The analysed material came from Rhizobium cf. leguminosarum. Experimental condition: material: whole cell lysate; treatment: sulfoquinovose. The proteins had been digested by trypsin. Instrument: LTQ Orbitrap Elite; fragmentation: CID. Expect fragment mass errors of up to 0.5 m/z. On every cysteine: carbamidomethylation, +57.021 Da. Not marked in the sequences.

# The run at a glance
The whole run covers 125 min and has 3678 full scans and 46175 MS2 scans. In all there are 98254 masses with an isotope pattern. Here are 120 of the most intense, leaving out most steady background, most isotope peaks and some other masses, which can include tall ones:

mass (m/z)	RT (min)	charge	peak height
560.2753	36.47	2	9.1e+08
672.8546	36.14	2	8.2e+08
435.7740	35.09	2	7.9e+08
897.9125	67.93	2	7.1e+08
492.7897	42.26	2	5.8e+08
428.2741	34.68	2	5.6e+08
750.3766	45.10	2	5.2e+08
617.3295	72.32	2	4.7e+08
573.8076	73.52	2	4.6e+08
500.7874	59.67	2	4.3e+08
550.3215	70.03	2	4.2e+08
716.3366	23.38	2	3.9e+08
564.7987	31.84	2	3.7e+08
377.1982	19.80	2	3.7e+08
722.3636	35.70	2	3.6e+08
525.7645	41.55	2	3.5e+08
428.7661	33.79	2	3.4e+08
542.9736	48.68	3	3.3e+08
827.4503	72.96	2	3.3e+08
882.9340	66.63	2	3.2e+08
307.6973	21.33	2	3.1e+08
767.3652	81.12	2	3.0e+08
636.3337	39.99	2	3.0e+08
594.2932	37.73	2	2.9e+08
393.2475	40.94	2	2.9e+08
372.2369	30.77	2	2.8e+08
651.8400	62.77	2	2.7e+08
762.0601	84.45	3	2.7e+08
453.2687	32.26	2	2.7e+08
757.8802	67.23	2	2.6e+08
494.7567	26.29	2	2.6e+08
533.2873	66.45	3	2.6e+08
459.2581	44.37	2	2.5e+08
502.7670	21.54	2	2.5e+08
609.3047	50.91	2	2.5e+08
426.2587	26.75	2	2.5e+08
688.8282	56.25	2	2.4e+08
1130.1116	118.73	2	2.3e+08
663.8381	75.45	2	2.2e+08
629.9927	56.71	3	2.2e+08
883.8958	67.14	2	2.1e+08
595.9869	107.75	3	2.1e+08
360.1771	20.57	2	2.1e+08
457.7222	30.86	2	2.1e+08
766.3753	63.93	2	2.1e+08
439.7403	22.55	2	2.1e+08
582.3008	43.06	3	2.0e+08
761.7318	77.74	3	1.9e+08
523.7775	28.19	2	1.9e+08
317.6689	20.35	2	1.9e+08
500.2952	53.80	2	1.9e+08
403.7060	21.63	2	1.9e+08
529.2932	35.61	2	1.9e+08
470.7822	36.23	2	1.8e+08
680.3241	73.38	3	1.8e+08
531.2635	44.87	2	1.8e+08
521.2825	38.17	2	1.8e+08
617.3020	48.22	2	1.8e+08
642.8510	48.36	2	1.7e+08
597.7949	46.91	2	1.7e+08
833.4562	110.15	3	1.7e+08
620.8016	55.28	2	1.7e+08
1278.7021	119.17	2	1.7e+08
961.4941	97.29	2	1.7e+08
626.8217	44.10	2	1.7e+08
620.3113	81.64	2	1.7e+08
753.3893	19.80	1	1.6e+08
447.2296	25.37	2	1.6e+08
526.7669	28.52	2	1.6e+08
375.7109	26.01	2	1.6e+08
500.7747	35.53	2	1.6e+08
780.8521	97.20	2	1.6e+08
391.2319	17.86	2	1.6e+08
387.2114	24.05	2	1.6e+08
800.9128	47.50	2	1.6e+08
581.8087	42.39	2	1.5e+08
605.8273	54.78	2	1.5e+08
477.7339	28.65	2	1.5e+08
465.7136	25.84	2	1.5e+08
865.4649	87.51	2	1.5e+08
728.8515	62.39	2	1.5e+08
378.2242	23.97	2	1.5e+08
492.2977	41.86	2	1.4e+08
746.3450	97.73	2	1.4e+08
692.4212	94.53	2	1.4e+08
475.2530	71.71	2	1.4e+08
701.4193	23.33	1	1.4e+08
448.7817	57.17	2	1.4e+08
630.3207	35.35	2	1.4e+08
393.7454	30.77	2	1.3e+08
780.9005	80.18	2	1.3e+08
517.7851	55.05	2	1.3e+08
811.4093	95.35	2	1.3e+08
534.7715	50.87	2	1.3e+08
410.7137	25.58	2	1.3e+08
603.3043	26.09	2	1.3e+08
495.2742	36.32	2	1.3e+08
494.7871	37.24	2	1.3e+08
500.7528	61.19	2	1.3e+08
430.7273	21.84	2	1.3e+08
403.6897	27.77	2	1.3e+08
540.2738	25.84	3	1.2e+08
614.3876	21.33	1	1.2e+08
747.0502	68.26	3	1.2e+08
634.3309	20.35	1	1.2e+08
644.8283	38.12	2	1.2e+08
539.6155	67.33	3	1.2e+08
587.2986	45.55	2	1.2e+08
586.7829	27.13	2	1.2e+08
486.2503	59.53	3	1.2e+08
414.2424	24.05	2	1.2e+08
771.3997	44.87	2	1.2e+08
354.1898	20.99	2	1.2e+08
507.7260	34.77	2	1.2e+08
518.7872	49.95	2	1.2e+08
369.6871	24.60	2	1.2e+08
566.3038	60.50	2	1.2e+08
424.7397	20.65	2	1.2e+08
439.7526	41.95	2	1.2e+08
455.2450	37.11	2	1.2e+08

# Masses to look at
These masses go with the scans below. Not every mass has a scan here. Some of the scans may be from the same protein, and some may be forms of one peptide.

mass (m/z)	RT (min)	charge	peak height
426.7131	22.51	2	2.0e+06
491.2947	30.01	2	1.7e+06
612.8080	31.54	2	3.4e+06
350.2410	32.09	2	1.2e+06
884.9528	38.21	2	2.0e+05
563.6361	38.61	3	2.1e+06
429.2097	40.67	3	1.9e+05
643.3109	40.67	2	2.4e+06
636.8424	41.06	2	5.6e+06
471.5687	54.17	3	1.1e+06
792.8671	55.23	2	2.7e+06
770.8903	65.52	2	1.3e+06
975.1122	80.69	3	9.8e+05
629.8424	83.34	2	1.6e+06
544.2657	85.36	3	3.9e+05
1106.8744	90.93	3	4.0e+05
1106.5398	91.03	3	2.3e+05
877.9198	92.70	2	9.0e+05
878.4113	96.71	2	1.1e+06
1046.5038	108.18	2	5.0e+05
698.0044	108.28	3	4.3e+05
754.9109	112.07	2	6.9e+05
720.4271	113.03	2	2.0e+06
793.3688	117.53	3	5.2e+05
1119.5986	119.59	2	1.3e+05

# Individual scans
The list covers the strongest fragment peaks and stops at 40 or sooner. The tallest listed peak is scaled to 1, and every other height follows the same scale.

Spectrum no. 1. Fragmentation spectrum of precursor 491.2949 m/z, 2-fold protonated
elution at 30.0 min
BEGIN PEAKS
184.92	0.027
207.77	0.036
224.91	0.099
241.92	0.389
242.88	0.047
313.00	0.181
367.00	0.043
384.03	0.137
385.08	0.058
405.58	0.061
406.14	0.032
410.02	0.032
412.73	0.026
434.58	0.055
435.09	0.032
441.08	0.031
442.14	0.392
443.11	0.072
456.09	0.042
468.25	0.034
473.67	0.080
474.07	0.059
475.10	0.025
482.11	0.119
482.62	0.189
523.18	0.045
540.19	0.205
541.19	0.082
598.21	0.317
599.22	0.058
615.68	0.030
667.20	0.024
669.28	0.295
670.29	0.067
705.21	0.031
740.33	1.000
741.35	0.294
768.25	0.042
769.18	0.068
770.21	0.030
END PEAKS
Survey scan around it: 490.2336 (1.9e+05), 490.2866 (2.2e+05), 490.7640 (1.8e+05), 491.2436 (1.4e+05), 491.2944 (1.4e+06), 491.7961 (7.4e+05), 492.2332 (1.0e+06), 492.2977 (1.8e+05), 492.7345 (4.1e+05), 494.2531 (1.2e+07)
Marked peaks: 442.14 [y4], 541.19 [y5 +V], 598.21 [y6 +G], 669.28 [y7 +A], 740.33 [y8 +A], 434.58 [y9(2+) +Q], 241.92 [b2 +LQ], 313.00 [b3 +A], 384.03 [b4 +A], 441.08 [b5 +G], 540.19 [b6 +V], 224.91 [b2-17], 367.00 [b4-17], 482.11 [parent-18(2+)], 443.11 [y4 M+1], 599.22 [y6 M+1], 670.29 [y7 M+1], 741.35 [y8 M+1]
What it could be: {"LQAAGVPVAR": "99%"}

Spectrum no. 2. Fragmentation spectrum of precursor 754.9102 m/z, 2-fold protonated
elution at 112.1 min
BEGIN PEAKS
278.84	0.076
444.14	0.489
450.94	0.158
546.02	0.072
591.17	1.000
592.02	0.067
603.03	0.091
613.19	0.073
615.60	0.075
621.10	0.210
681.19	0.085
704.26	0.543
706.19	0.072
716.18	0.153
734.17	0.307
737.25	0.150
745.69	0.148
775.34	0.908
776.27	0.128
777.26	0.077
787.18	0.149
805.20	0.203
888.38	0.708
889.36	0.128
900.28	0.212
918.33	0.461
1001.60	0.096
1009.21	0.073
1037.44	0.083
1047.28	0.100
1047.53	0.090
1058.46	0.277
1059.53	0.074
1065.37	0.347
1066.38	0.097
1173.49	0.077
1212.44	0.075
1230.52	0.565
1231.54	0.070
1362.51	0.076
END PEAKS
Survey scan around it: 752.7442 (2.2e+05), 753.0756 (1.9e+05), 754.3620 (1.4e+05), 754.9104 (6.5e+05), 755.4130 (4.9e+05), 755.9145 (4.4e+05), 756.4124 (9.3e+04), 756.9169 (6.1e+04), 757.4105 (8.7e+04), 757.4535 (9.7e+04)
Marked peaks: 444.14 [y4], 591.17 [y5 +F], 704.26 [y6 +I], 775.34 [y7 +A], 888.38 [y8 +L], 1001.60 [y9 +L], 1058.46 [y10 +G], 1173.49 [y11 +D], 1230.52 [y12 +G], 615.60 [y12(2+)], 681.19 [y13(2+) +M], 278.84 [b2 +FM], 450.94 [b4 +GD], 621.10 [b6 +GL], 734.17 [b7 +L], 805.20 [b8 +A], 918.33 [b9 +I], 1065.37 [b10 +F], 1362.51 [b13 +PLS], 1212.44 [y12-18], 603.03 [b6-18], 716.18 [b7-18], 787.18 [b8-18], 900.28 [b9-18], 1047.28 [b10-18], 706.19 [a7], 1037.44 [a10], 745.69 [parent-18(2+)], 592.02 [y5 M+1], 776.27 [y7 M+1], 889.36 [y8 M+1], 1059.53 [y10 M+1], 1066.38 [b10 M+1], 1231.54 [y12 M+1]
What it could be: {"FMGDGLLAIFPLSK": "99%"}

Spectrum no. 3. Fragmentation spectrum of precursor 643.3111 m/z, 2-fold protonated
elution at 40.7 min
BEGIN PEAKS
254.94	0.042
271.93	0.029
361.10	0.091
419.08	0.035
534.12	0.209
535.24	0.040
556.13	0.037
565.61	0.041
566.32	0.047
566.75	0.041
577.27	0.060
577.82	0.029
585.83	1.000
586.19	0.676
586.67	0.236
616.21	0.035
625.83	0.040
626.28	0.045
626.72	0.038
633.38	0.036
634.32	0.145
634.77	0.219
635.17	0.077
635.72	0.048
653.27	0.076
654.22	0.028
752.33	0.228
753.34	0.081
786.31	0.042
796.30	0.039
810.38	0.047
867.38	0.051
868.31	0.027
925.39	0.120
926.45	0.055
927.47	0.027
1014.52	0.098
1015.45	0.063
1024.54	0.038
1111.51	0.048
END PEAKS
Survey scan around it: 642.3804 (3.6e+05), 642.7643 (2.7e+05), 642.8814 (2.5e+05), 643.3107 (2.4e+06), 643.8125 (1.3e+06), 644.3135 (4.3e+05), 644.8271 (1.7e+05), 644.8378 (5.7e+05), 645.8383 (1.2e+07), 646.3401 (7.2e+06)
Marked peaks: 361.10 [y3 +VSR], 653.27 [y5 +YE], 752.33 [y6 +V], 867.38 [y7 +D], 1014.52 [y8 +F], 585.83 [y9(2+) +R], 419.08 [b3 +DRF], 534.12 [b4 +D], 633.38 [b5 +V], 796.30 [b6 +Y], 925.39 [b7 +E], 1024.54 [b8 +V], 1111.51 [b9 +S], 254.94 [b2-17], 616.21 [b5-17], 634.32 [parent-18(2+)], 535.24 [b4 M+1], 654.22 [y5 M+1], 753.34 [y6 M+1], 868.31 [y7 M+1], 926.45 [b7 M+1], 1015.45 [y8 M+1]
What it could be: {"DRFDVYEVSR": "99%"}

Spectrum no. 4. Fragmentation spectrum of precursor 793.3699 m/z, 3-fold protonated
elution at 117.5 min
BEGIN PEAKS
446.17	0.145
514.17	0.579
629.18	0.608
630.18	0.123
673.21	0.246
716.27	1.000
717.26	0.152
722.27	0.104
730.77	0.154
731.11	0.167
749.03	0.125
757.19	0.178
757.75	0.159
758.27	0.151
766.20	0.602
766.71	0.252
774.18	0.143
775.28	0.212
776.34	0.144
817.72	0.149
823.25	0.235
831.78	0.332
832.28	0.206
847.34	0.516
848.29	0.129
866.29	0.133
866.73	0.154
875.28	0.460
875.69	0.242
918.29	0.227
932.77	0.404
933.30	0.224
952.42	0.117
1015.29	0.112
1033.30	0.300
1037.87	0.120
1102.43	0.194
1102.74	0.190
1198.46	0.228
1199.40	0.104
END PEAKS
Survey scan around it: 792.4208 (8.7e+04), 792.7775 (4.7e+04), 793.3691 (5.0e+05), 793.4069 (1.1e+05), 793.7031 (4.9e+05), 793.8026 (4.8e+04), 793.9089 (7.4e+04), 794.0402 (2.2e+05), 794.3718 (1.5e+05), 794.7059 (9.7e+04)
Marked peaks: 514.17 [y4], 629.18 [y5 +D], 716.27 [y6 +S], 847.34 [y7 +M], 918.29 [y8 +A], 1033.30 [y9 +D], 1198.46 [b10], 673.21 [b11(2+) +F], 731.11 [b12(2+) +D], 766.20 [b13(2+) +A], 831.78 [b14(2+) +M], 875.28 [b15(2+) +S], 932.77 [b16(2+) +D], 1037.87 [b18(2+) +PI], 1102.43 [b19(2+) +E], 1015.29 [y9-18], 757.19 [b13-18(2+)], 866.29 [b15-18(2+)], 823.25 [b14-17(2+) or b14-18(2+)], 630.18 [y5 M+1], 717.26 [y6 M+1], 848.29 [y7 M+1], 1199.40 [b10 M+1]
What it could be: {"DDVIHLLNDYFDAMSDPIER": "90%"}

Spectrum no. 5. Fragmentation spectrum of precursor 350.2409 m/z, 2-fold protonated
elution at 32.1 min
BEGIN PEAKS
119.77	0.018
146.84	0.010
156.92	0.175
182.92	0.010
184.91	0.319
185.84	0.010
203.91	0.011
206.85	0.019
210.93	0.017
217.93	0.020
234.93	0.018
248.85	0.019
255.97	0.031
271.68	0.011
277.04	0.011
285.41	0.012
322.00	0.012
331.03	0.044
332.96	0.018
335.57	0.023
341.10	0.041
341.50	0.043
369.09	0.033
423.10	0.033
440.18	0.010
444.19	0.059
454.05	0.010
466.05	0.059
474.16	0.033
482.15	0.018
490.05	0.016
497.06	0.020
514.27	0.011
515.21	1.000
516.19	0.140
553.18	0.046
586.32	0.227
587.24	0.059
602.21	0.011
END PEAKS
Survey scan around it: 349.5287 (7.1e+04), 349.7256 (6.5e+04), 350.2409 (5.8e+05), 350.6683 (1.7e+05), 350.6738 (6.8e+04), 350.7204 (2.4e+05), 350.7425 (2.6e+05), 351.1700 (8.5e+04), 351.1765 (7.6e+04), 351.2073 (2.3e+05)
Marked peaks: 331.03 [y3 +LAK], 444.19 [y4 +L], 515.21 [y5 +A], 184.91 [b2 +AL], 255.97 [b3 +A], 369.09 [b4 +L], 553.18 [b6 +LA], 156.92 [a2], 516.19 [y5 M+1]
What it could be: {"ALALLAK": "35%", "LAALIAK": "30%"}

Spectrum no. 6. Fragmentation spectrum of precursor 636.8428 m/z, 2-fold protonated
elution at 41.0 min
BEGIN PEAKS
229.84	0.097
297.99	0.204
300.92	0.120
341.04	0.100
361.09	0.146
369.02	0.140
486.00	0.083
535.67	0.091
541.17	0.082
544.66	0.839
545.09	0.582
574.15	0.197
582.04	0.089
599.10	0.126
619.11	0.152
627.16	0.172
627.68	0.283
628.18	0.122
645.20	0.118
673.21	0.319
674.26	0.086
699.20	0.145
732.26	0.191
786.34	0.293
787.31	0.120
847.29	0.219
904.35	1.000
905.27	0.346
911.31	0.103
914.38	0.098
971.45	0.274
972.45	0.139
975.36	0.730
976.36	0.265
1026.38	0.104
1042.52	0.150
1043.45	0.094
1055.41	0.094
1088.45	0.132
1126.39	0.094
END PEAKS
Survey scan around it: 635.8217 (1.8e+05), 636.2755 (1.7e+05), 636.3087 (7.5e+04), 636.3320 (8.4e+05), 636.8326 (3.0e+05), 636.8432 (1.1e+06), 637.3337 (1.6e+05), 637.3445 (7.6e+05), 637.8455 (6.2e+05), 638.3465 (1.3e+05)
Marked peaks: 574.15 [y6], 645.20 [y7 +A], 732.26 [y8 +S], 847.29 [y9 +D], 904.35 [y10 +G], 975.36 [y11 +A], 1088.45 [y12 +I], 544.66 [y12(2+)], 297.99 [b3 +LAI], 369.02 [b4 +A], 541.17 [b6 +GD], 699.20 [b8 +SA], 1055.41 [b12], 1126.39 [b13 +A], 341.04 [a4], 914.38 [a11], 627.68 [parent-18(2+)], 905.27 [y10 M+1], 976.36 [y11 M+1]
What it could be: {"LAIAGDSAGEGLAK": "99%"}

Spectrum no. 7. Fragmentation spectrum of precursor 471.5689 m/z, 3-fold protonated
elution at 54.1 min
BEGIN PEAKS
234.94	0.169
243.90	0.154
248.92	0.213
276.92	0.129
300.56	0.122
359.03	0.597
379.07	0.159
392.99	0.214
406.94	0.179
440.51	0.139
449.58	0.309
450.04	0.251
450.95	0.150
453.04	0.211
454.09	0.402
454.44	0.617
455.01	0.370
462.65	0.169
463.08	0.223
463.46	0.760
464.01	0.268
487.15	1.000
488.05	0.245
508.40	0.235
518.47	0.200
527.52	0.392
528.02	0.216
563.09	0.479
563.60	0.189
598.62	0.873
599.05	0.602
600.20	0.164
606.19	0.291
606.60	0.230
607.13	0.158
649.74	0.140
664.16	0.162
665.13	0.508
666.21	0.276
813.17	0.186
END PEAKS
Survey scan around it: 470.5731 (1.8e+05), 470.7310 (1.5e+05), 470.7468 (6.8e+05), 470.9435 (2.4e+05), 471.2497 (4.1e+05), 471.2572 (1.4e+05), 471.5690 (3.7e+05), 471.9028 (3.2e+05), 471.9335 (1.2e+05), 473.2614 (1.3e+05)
Marked peaks: 359.03 [y3 +AIR], 487.15 [y4 +Q], 598.62 [y10(2+)], 649.74 [y11(2+) +T], 813.17 [b7], 463.46 [b8(2+) +L], 527.52 [b9(2+) +Q], 563.09 [b10(2+) or y9(2+)], 488.05 [y4 M+1]
What it could be: {"DTACHDLLQAIR": "99%"}

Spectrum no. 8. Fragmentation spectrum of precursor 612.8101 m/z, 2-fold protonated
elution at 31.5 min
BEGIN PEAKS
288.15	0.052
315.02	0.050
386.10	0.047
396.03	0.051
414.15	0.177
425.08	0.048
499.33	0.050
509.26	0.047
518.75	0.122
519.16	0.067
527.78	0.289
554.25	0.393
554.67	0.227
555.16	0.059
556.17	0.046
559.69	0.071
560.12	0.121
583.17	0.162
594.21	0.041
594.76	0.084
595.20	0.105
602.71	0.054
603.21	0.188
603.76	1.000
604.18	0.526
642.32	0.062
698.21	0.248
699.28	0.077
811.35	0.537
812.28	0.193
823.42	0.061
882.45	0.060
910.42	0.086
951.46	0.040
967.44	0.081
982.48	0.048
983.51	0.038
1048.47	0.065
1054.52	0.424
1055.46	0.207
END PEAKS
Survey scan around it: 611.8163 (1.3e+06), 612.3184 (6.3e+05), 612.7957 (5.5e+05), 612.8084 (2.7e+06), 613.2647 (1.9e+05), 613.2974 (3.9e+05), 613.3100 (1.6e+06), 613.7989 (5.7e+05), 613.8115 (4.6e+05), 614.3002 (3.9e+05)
Marked peaks: 425.08 [y3 +YDK], 583.17 [y5 +GT], 698.21 [y6 +D], 811.35 [y7 +I], 910.42 [y8 +V], 967.44 [y9 +G], 1054.52 [y10 +S], 527.78 [y10(2+)], 315.02 [b4], 414.15 [b5 +V], 642.32 [b7 +ID], 518.75 [y10-18(2+)], 554.25 [y11-18(2+)], 499.33 [a6], 603.76 [parent-18(2+)], 812.28 [y7 M+1], 1055.46 [y10 M+1]
What it could be: {"VASGVIDGTYDK": "99%"}

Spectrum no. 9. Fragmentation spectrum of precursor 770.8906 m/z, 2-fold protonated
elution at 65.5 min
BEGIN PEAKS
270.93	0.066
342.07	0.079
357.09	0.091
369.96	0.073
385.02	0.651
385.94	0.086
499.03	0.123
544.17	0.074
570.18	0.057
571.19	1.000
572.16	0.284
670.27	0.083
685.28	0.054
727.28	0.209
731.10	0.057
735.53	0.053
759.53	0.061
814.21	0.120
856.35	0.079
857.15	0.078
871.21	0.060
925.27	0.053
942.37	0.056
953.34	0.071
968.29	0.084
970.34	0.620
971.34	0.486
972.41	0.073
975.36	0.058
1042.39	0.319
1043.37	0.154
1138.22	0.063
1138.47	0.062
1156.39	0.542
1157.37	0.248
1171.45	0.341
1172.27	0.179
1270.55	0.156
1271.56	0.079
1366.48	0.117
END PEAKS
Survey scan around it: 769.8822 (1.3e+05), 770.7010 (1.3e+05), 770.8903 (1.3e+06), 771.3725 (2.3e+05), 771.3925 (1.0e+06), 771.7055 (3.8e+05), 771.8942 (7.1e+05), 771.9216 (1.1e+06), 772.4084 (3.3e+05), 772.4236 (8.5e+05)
Marked peaks: 385.02 [y3 +PIR], 571.19 [y4 +W], 670.27 [y5 +V], 727.28 [y6 +G], 856.35 [y7 +E], 971.34 [y8 +D], 1042.39 [y9 +A], 1171.45 [y10 +E], 1270.55 [y11 +V], 735.53 [y14(2+) +GAA], 270.93 [b4], 369.96 [b5 +V], 499.03 [b6 +E], 570.18 [b7 +A], 685.28 [b8 +D], 814.21 [b9 +E], 871.21 [b10 +G], 970.34 [b11 +V], 1156.39 [b12 +W], 1366.48 [b14 +PI], 953.34 [y8-18], 1138.47 [b12-18], 342.07 [a5], 942.37 [a11], 385.94 [y3 M+1], 572.16 [y4 M+1], 972.41 [y8 M+1], 1043.37 [y9 M+1], 1157.37 [b12 M+1], 1172.27 [y10 M+1], 1271.56 [y11 M+1]
What it could be: {"AGAAVEADEGVWPIR": "99%"}

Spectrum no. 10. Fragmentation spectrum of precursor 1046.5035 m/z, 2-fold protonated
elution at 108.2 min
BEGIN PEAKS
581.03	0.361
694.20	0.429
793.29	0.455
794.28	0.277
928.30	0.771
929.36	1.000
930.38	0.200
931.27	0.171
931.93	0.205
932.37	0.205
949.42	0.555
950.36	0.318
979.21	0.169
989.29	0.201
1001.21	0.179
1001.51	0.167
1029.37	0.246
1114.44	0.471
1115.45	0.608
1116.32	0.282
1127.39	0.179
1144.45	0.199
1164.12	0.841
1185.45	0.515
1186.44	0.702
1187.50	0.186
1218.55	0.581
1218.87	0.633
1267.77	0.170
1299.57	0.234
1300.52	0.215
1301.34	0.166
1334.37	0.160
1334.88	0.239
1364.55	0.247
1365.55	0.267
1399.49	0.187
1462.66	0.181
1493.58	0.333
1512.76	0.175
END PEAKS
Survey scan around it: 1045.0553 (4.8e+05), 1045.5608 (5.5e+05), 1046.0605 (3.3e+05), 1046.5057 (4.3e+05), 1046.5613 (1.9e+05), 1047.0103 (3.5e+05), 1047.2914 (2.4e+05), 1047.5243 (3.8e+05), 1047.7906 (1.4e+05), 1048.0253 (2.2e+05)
Marked peaks: 928.30 [y8], 1114.44 [y9 +W], 1185.45 [y10 +A], 989.29 [y17(2+)]
What it could be: {"DDGLTEYIAWPLEHTFGK": "90%"}

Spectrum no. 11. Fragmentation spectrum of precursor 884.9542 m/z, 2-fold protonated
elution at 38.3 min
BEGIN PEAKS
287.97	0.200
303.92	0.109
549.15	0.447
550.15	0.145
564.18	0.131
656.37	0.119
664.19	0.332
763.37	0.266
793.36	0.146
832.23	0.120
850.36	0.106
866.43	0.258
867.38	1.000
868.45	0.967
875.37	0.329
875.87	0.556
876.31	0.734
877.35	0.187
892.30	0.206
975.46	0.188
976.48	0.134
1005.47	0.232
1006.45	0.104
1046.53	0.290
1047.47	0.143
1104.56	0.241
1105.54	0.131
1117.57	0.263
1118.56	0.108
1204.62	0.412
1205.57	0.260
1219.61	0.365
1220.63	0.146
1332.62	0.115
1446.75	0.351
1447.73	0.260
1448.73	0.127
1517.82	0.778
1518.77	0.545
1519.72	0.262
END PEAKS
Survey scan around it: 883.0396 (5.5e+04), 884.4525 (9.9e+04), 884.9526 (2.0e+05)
Marked peaks: 549.15 [y5], 664.19 [y6 +D], 763.37 [y7 +V], 876.31 [y8 +L], 975.46 [y9 +V], 1046.53 [y10 +A], 1117.57 [y11 +A], 1204.62 [y12 +S], 1332.62 [y13 +Q], 1446.75 [y14 +N], 1517.82 [y15 +A], 564.18 [b5], 793.36 [b8 +SAA], 892.30 [b9 +V], 1005.47 [b10 +L], 1104.56 [b11 +V], 1219.61 [b12 +D], 875.87 [parent-18(2+)], 550.15 [y5 M+1], 877.35 [y8 M+1], 976.48 [y9 M+1], 1006.45 [b10 M+1], 1047.47 [y10 M+1], 1105.54 [b11 M+1], 1118.56 [y11 M+1], 1205.57 [y12 M+1], 1220.63 [b12 M+1], 1447.73 [y14 M+1], 1518.77 [y15 M+1]
What it could be: {"HLANQSAAVLVDSETGR as its M+1 isotope": "99%"}

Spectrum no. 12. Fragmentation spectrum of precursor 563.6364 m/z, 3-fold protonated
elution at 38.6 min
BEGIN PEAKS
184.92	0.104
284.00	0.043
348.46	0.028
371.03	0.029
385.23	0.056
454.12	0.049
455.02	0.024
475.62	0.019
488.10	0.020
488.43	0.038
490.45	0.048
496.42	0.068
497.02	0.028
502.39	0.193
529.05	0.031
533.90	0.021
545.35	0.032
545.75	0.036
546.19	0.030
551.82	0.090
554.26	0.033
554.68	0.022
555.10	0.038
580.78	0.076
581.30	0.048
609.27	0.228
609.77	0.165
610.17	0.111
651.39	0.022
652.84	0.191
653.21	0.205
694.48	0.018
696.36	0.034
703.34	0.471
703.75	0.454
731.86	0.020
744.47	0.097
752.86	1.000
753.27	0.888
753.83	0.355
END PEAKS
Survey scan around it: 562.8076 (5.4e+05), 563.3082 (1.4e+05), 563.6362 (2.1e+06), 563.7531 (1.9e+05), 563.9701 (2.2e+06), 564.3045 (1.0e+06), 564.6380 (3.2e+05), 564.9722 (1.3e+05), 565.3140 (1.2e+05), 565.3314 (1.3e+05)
Marked peaks: 371.03 [y3 +PVR], 696.36 [y6 +PID], 580.78 [y10(2+)], 609.27 [y11(2+) +G], 653.21 [y12(2+) +S], 703.34 [y13(2+) +T], 752.86 [y14(2+) +V], 502.39 [y14(3+)], 184.92 [b2 +AI], 284.00 [b3 +V], 385.23 [b4 +T], 529.05 [b6 +SG], 545.75 [b11(2+)], 454.12 [b5-18]
What it could be: {"AIVTSGPTHEPIDPVR": "99%"}

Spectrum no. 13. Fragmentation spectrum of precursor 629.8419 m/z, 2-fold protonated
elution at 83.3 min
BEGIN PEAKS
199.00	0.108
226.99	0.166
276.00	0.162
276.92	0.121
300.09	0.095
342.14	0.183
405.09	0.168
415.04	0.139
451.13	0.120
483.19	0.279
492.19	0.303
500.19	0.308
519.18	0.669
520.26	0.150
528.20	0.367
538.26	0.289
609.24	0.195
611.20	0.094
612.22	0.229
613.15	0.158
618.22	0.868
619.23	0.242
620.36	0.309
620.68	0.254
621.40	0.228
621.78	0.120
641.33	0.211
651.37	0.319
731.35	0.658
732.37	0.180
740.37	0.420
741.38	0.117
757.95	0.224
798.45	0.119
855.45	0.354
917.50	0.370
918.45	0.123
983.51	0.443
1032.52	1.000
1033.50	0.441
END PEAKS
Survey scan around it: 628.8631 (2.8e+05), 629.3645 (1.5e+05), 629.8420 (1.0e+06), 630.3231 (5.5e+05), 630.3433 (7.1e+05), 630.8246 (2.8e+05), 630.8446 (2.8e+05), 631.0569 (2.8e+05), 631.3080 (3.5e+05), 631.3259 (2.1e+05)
Marked peaks: 276.00 [y2 +TR], 405.09 [y3 +E], 519.18 [y4 +N], 618.22 [y5 +V], 731.35 [y6 +L], 917.50 [y7 +W], 1032.52 [y8 +D], 226.99 [b2 +IL], 342.14 [b3 +D], 528.20 [b4 +W], 641.33 [b5 +L], 740.37 [b6 +V], 983.51 [b8 +NE], 199.00 [a2], 500.19 [a4], 620.68 [parent-18(2+)], 520.26 [y4 M+1], 619.23 [y5 M+1], 732.37 [y6 M+1], 741.38 [b6 M+1], 918.45 [y7 M+1], 1033.50 [y8 M+1]
What it could be: {"ILDWLVNETR": "99%"}

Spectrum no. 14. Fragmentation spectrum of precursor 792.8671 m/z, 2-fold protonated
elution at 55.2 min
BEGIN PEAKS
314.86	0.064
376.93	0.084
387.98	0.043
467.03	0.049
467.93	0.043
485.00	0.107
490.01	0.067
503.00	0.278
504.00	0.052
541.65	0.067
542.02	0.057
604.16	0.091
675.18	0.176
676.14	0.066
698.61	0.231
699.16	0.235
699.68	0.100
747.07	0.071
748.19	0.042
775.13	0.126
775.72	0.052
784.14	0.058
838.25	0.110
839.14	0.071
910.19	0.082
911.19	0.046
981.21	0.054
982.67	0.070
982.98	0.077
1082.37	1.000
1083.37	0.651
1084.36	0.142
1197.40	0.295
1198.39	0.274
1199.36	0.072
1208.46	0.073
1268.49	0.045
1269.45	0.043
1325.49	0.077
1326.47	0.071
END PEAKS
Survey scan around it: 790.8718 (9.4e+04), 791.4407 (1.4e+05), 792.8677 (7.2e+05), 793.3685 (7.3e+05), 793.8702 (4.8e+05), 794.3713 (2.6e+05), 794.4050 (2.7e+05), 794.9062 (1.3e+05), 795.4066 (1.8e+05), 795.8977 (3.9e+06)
Marked peaks: 376.93 [y3 +SDR], 490.01 [y4 +L], 604.16 [y5 +N], 675.18 [y6 +A], 838.25 [y7 +Y], 1082.37 [y9 +PF], 541.65 [y9(2+)], 1197.40 [y10 +D], 1268.49 [y11 +A], 1325.49 [y12 +G], 699.16 [y13(2+) +A], 387.98 [b5], 503.00 [b6 +D], 747.07 [b8 +PF], 910.19 [b9 +Y], 981.21 [b10 +A], 1208.46 [b12 +NL], 485.00 [b6-18], 504.00 [b6 M+1], 676.14 [y6 M+1], 748.19 [b8 M+1], 839.14 [y7 M+1], 911.19 [b9 M+1], 1083.37 [y9 M+1], 1198.39 [y10 M+1], 1269.45 [y11 M+1], 1326.47 [y12 M+1]
What it could be: {"TSAGADPFYANLSDR": "99%"}

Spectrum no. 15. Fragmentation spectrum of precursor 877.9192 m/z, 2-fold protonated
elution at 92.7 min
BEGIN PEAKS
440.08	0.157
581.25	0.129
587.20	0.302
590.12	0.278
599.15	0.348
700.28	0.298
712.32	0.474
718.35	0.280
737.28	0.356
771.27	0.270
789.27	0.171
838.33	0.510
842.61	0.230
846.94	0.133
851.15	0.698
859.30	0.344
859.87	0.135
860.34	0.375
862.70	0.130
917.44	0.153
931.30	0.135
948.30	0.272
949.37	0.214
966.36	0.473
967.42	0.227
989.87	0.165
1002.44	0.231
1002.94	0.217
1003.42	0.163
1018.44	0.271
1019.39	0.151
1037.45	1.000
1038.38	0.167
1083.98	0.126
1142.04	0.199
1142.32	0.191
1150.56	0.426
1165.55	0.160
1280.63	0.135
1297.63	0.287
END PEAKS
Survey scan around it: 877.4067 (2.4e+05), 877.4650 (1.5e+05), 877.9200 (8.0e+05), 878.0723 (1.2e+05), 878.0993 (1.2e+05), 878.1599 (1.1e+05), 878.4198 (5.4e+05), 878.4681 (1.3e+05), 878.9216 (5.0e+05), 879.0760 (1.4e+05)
Marked peaks: 590.12 [y5], 737.28 [y6 +F], 838.33 [y7 +T], 966.36 [y8 +Q], 1037.45 [y9 +A], 1150.56 [y10 +L], 1297.63 [y11 +F], 718.35 [b7], 789.27 [b8 +A], 917.44 [b9 +Q], 1018.44 [b10 +T], 1165.55 [b11 +F], 1280.63 [b12 +D], 440.08 [b5-18], 587.20 [b6-18], 700.28 [b7-18], 771.27 [b8-18], 967.42 [y8 M+1], 1038.38 [y9 M+1]
What it could be: {"SIADAFLAQTFDENGR": "99%"}

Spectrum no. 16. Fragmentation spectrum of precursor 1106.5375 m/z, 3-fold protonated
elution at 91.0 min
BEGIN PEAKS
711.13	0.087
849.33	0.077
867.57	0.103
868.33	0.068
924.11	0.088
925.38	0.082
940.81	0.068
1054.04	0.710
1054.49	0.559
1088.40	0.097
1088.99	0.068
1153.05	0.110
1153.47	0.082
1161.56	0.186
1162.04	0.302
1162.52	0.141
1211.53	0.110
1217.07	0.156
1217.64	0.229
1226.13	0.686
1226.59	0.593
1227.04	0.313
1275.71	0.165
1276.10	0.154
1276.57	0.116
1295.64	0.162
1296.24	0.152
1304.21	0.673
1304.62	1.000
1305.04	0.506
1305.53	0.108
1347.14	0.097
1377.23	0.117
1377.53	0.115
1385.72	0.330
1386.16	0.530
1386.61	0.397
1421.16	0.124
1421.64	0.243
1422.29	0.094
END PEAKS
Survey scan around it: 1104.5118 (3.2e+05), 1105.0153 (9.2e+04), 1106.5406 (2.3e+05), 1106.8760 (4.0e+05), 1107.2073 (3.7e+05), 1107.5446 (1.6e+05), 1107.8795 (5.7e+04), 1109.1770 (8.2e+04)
Marked peaks: 925.38 [y8], 1054.04 [y19(2+)], 1162.04 [y21(2+) +NT], 1226.13 [y22(2+) +E], 1275.71 [y23(2+) +V], 1304.62 [y24(2+) +G], 1386.16 [y25(2+) +Y], 1421.64 [y26(2+) +A], 1211.53 [b11], 1217.07 [y22-18(2+)], 867.57 [y16(2+) or b8]
What it could be: {"IDTFAYGVENTPEFLNSPVNAIHQGAEEVR": "90%"}

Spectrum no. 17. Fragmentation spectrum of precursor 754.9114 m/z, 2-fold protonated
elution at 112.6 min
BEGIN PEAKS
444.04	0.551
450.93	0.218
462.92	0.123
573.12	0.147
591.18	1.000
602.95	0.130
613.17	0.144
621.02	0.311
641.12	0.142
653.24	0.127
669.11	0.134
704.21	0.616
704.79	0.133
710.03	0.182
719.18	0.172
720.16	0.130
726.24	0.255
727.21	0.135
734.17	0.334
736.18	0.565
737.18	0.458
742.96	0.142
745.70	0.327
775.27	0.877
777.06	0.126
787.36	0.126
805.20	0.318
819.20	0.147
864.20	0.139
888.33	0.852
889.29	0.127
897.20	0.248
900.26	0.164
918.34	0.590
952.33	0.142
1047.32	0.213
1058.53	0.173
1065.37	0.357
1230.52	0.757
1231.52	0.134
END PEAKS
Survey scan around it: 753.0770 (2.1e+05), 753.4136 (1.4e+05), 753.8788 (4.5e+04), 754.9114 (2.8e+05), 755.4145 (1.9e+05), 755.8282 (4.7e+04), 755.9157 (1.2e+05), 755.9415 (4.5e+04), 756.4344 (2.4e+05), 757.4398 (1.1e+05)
Same precursor as scan 2. The peaks in common include scan 2's b10, y4, y5, y6, y7, y8, y10 and y12.
Marked peaks: 444.04 [y4], 591.18 [y5 +F], 704.21 [y6 +I], 775.27 [y7 +A], 888.33 [y8 +L], 1058.53 [y10 +GL], 1230.52 [y12 +GD], 450.93 [b4], 621.02 [b6 +GL], 734.17 [b7 +L], 805.20 [b8 +A], 918.34 [b9 +I], 1065.37 [b10 +F], 573.12 [y5-18], 900.26 [b9-18], 1047.32 [b10-18], 745.70 [parent-18(2+)], 889.29 [y8 M+1], 1231.52 [y12 M+1]
What it could be: {"FMGDGLLAIFPLSK": "99%"}

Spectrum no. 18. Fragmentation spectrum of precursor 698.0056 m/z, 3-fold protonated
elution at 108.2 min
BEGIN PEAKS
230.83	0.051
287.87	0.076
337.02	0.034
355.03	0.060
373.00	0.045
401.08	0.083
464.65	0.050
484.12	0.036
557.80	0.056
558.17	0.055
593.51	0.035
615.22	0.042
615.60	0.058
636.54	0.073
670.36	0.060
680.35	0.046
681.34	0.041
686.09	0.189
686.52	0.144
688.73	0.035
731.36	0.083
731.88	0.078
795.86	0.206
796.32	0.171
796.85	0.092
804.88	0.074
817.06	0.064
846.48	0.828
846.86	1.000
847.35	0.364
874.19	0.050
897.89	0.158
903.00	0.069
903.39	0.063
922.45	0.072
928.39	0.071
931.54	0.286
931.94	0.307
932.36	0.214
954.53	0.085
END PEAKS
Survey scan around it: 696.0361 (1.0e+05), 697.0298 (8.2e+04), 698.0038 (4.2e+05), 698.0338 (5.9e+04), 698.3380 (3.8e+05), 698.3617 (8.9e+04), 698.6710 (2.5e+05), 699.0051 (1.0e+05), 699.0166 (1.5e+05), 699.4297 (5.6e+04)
Marked peaks: 928.39 [y8], 464.65 [y8(2+)], 557.80 [y9(2+) +W], 593.51 [y10(2+) +A], 731.36 [y12(2+) +YI], 795.86 [y13(2+) +E], 846.86 [y14(2+) +T], 903.00 [y15(2+) +L], 931.94 [y16(2+) +G], 230.83 [b2 +DD], 287.87 [b3 +G], 401.08 [b4 +L], 484.12 [b5-18]
What it could be: {"DDGLTEYIAWPLEHTFGK": "90%"}

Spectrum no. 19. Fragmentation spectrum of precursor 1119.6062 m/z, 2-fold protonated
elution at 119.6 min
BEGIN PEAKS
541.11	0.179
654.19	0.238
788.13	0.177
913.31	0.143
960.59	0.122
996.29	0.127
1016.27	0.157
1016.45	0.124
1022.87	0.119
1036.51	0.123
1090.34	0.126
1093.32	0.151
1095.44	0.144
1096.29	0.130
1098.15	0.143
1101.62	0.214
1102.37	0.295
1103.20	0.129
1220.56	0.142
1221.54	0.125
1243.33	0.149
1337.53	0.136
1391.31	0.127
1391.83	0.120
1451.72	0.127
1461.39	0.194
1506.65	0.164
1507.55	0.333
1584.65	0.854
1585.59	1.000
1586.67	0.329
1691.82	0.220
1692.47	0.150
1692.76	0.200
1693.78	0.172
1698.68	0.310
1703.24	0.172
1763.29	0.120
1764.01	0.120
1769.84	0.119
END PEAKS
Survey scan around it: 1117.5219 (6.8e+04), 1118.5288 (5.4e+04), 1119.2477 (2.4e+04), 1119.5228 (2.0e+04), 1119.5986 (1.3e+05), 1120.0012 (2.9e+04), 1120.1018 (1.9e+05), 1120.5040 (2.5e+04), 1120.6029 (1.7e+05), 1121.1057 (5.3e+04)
Marked peaks: no ion series assigned
What it could be: unidentified

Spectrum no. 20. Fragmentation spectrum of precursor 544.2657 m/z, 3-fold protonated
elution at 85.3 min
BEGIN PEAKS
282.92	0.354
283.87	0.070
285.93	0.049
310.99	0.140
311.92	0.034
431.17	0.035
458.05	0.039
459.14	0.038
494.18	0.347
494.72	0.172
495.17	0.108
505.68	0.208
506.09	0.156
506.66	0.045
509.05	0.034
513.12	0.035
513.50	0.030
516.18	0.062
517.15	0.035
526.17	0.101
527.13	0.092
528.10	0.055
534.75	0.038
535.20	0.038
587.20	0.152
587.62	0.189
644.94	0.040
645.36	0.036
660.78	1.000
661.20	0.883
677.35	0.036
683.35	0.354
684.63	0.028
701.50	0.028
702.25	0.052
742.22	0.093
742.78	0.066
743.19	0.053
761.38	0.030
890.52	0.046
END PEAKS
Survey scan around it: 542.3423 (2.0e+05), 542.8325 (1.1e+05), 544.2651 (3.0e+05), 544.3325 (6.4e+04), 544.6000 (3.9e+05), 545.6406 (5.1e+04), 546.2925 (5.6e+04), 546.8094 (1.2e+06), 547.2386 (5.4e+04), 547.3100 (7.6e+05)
Marked peaks: 505.68 [y8(2+)], 587.62 [y9(2+) +Y], 660.78 [y10(2+) +F], 742.22 [y11(2+) +Y], 310.99 [b2 +FY], 282.92 [a2]
What it could be: {"FYFYPAQFWPHK": "99%"}

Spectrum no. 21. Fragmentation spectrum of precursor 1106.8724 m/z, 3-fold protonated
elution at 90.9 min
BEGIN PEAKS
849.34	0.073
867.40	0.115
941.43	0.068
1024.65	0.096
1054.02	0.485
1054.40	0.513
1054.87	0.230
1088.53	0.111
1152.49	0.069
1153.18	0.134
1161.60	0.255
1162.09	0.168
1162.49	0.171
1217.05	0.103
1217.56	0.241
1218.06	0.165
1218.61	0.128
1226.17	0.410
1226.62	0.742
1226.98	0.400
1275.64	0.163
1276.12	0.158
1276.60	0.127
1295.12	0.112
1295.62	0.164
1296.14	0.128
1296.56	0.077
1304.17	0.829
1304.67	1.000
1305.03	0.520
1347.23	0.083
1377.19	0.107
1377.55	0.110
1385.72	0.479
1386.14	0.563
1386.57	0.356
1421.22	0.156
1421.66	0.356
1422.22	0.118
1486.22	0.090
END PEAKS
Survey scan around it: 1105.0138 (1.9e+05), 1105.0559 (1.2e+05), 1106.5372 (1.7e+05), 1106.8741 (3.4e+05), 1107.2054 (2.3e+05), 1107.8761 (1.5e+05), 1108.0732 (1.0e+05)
Marked peaks: 1054.40 [y19(2+)], 1161.60 [y21(2+) +NT], 1226.17 [y22(2+) +E], 1275.64 [y23(2+) +V], 1304.17 [y24(2+) +G], 1386.14 [y25(2+) +Y], 1421.66 [y26(2+) +A], 1152.49 [y21-18(2+)], 867.40 [b8 or y16(2+)]
What it could be: {"IDTFAYGVENTPEFLNSPVNAIHQGAEEVR as its M+1 isotope": "70%", "IDTFAYGVENTPEFLNSPVN(+0.98)AIHQGAEEVR": "5%"}

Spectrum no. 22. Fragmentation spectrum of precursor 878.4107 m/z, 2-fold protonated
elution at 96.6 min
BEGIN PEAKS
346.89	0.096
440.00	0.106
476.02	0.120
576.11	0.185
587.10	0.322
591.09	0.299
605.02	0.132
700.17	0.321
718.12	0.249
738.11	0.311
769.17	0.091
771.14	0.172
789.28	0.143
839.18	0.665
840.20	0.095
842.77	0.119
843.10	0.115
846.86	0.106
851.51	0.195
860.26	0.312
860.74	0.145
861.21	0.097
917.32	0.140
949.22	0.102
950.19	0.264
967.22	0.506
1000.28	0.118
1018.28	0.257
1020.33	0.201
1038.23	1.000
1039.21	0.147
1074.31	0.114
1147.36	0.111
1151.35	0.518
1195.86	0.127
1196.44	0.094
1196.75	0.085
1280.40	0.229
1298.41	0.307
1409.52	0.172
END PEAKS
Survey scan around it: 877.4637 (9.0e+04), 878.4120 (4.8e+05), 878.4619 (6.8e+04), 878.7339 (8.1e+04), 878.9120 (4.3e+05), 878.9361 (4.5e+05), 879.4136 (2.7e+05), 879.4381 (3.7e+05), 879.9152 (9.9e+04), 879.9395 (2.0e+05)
Relative to scan 15, this peptide measures about 0.98 Da heavier. The peaks in common include scan 15's b7, b8, b9, b10 and b12.
Marked peaks: 346.89 [y3 +N(+0.98)GR], 476.02 [y4 +E], 591.09 [y5 +D], 738.11 [y6 +F], 839.18 [y7 +T], 967.22 [y8 +Q], 1038.23 [y9 +A], 1151.35 [y10 +L], 576.11 [y10(2+)], 1298.41 [y11 +F], 605.02 [b6], 718.12 [b7 +L], 789.28 [b8 +A], 917.32 [b9 +Q], 1018.28 [b10 +T], 1280.40 [b12 +FD], 1409.52 [b13 +E], 949.22 [y8-18], 950.19 [y8-17], 1020.33 [y9-18], 769.17 [y14-18(2+)], 440.00 [b5-18], 587.10 [b6-18], 700.17 [b7-18], 771.14 [b8-18], 1000.28 [b10-18], 1147.36 [b11-18], 840.20 [y7 M+1], 1039.21 [y9 M+1]
What it could be: {"SIADAFLAQTFDEN(+0.98)GR": "95%"}

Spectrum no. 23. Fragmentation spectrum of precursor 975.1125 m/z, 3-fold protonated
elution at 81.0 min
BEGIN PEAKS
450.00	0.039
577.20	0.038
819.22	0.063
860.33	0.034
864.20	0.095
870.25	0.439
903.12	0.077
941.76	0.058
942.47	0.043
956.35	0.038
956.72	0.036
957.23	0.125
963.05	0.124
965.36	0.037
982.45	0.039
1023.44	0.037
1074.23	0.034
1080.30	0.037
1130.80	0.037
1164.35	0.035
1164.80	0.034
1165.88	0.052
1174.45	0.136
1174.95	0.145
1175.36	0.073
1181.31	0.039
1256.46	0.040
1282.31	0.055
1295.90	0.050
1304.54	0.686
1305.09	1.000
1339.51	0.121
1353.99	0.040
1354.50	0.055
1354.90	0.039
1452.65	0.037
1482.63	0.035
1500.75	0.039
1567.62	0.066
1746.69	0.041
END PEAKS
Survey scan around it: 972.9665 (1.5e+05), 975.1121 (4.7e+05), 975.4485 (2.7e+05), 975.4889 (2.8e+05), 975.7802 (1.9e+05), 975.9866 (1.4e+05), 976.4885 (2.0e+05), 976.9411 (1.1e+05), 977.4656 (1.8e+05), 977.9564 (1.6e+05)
Marked peaks: no ion series assigned
What it could be: no confident match

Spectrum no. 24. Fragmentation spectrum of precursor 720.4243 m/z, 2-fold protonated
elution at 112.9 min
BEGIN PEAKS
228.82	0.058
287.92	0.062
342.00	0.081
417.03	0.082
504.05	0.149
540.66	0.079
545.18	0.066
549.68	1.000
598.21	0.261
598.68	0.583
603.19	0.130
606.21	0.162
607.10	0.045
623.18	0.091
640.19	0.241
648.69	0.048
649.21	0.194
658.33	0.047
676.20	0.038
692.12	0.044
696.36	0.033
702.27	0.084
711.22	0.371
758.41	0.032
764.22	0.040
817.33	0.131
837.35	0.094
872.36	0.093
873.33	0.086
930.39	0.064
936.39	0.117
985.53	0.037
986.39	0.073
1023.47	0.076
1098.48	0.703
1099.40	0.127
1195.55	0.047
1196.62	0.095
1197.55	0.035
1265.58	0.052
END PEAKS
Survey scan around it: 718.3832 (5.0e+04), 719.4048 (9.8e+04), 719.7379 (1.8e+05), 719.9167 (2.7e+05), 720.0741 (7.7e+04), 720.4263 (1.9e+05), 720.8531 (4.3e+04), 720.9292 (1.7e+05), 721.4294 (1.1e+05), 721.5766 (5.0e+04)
Marked peaks: 287.92 [y2 +IR], 417.03 [y3 +E], 504.05 [y4 +S], 603.19 [y5 +V], 817.33 [y7 +TL], 930.39 [y8 +L], 1098.48 [y10 +PA], 549.68 [y10(2+)], 228.82 [b2 +DL], 342.00 [b3 +L], 623.18 [b6 +PAL], 837.35 [b8 +TL], 936.39 [b9 +V], 1023.47 [b10 +S], 1265.58 [b12 +EI], 540.66 [y10-18(2+)], 696.36 [a7], 606.21 [y11(2+) or b6-17], 711.22 [parent-18(2+)], 1099.40 [y10 M+1]
What it could be: {"DLLPALTLVSEIR": "99%"}

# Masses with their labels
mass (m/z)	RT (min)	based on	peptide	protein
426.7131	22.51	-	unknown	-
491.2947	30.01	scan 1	LQAAGVPVAR	a variant or close relative of Adenylate/guanylate cyclase domain-containing protein (A0A7Y2R931)
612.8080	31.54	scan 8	VASGVIDGTYDK	Ribose 5-phosphate isomerase B (A0A2Z4YQD4)
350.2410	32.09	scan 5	ALALLAK (only a guess)	-
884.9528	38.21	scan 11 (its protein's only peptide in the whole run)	HLANQSAAVLVDSETGR as its M+1 isotope	Glycosyltransferase (A0A1B1CFN3) (rests on one peptide)
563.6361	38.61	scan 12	AIVTSGPTHEPIDPVR	coaBC
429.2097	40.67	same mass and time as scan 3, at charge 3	DRFDVYEVSR	Ribose 5-phosphate isomerase B (A0A2Z4YQD4)
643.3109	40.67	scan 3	DRFDVYEVSR	Ribose 5-phosphate isomerase B (A0A2Z4YQD4)
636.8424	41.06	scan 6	LAIAGDSAGEGLAK	Ribose 5-phosphate isomerase B (A0A2Z4YQD4)
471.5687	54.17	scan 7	DTACHDLLQAIR	Adenylate/guanylate cyclase domain-containing protein (A0A7Y2R931)
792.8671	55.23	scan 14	TSAGADPFYANLSDR	Ribose 5-phosphate isomerase B (A0A2Z4YQD4)
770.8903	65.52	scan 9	AGAAVEADEGVWPIR	a variant or close relative of Adenylate/guanylate cyclase domain-containing protein (A0A7Y2R931)
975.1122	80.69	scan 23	unknown	-
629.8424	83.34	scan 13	ILDWLVNETR	Adenylate/guanylate cyclase domain-containing protein (A0A7Y2R931)
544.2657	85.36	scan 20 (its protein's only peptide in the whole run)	FYFYPAQFWPHK	Glycosyltransferase (A0A1B1CFN3) (rests on one peptide)
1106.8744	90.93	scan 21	IDTFAYGVENTPEFLNSPVNAIHQGAEEVR as its M+1 isotope (uncertain)	Adenylate/guanylate cyclase domain-containing protein (A0A7Y2R931), if the peptide is right
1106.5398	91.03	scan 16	IDTFAYGVENTPEFLNSPVNAIHQGAEEVR	Adenylate/guanylate cyclase domain-containing protein (A0A7Y2R931)
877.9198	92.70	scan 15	SIADAFLAQTFDENGR	Ribose 5-phosphate isomerase B (A0A2Z4YQD4)
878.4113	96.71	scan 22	SIADAFLAQTFDEN(+0.98)GR	Ribose 5-phosphate isomerase B (A0A2Z4YQD4)
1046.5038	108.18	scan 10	DDGLTEYIAWPLEHTFGK	Adenylate/guanylate cyclase domain-containing protein (A0A7Y2R931)
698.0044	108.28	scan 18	DDGLTEYIAWPLEHTFGK	Adenylate/guanylate cyclase domain-containing protein (A0A7Y2R931)
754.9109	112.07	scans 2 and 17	FMGDGLLAIFPLSK	Adenylate/guanylate cyclase domain-containing protein (A0A7Y2R931)
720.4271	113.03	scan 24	DLLPALTLVSEIR	Adenylate/guanylate cyclase domain-containing protein (A0A7Y2R931)
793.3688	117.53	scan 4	DDVIHLLNDYFDAMSDPIER	Adenylate/guanylate cyclase domain-containing protein (A0A7Y2R931)
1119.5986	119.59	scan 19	unknown	-

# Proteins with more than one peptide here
- Scans 1, 2, 4, 7, 9, 10, 13, 16, 17, 18 and 24: 9 peptides of Adenylate/guanylate cyclase domain-containing protein (HLI17_25125, A0A7Y2R931, Rhizobium laguerreae) or of its close relatives. Scan 21 may belong here too.
- Scans 3, 6, 8, 14, 15 and 22: 5 peptides of Ribose 5-phosphate isomerase B (DLJ82_4924, A0A2Z4YQD4, Rhizobium leguminosarum). These scans cover residues 3-16, 24-60 and 118-133 of its 151 residues.
- Scans 11 and 20: 2 peptides of Glycosyltransferase (BA011_23970, A0A1B1CFN3, Rhizobium leguminosarum). These scans cover residues 137-153 and 197-208 of its 375 residues.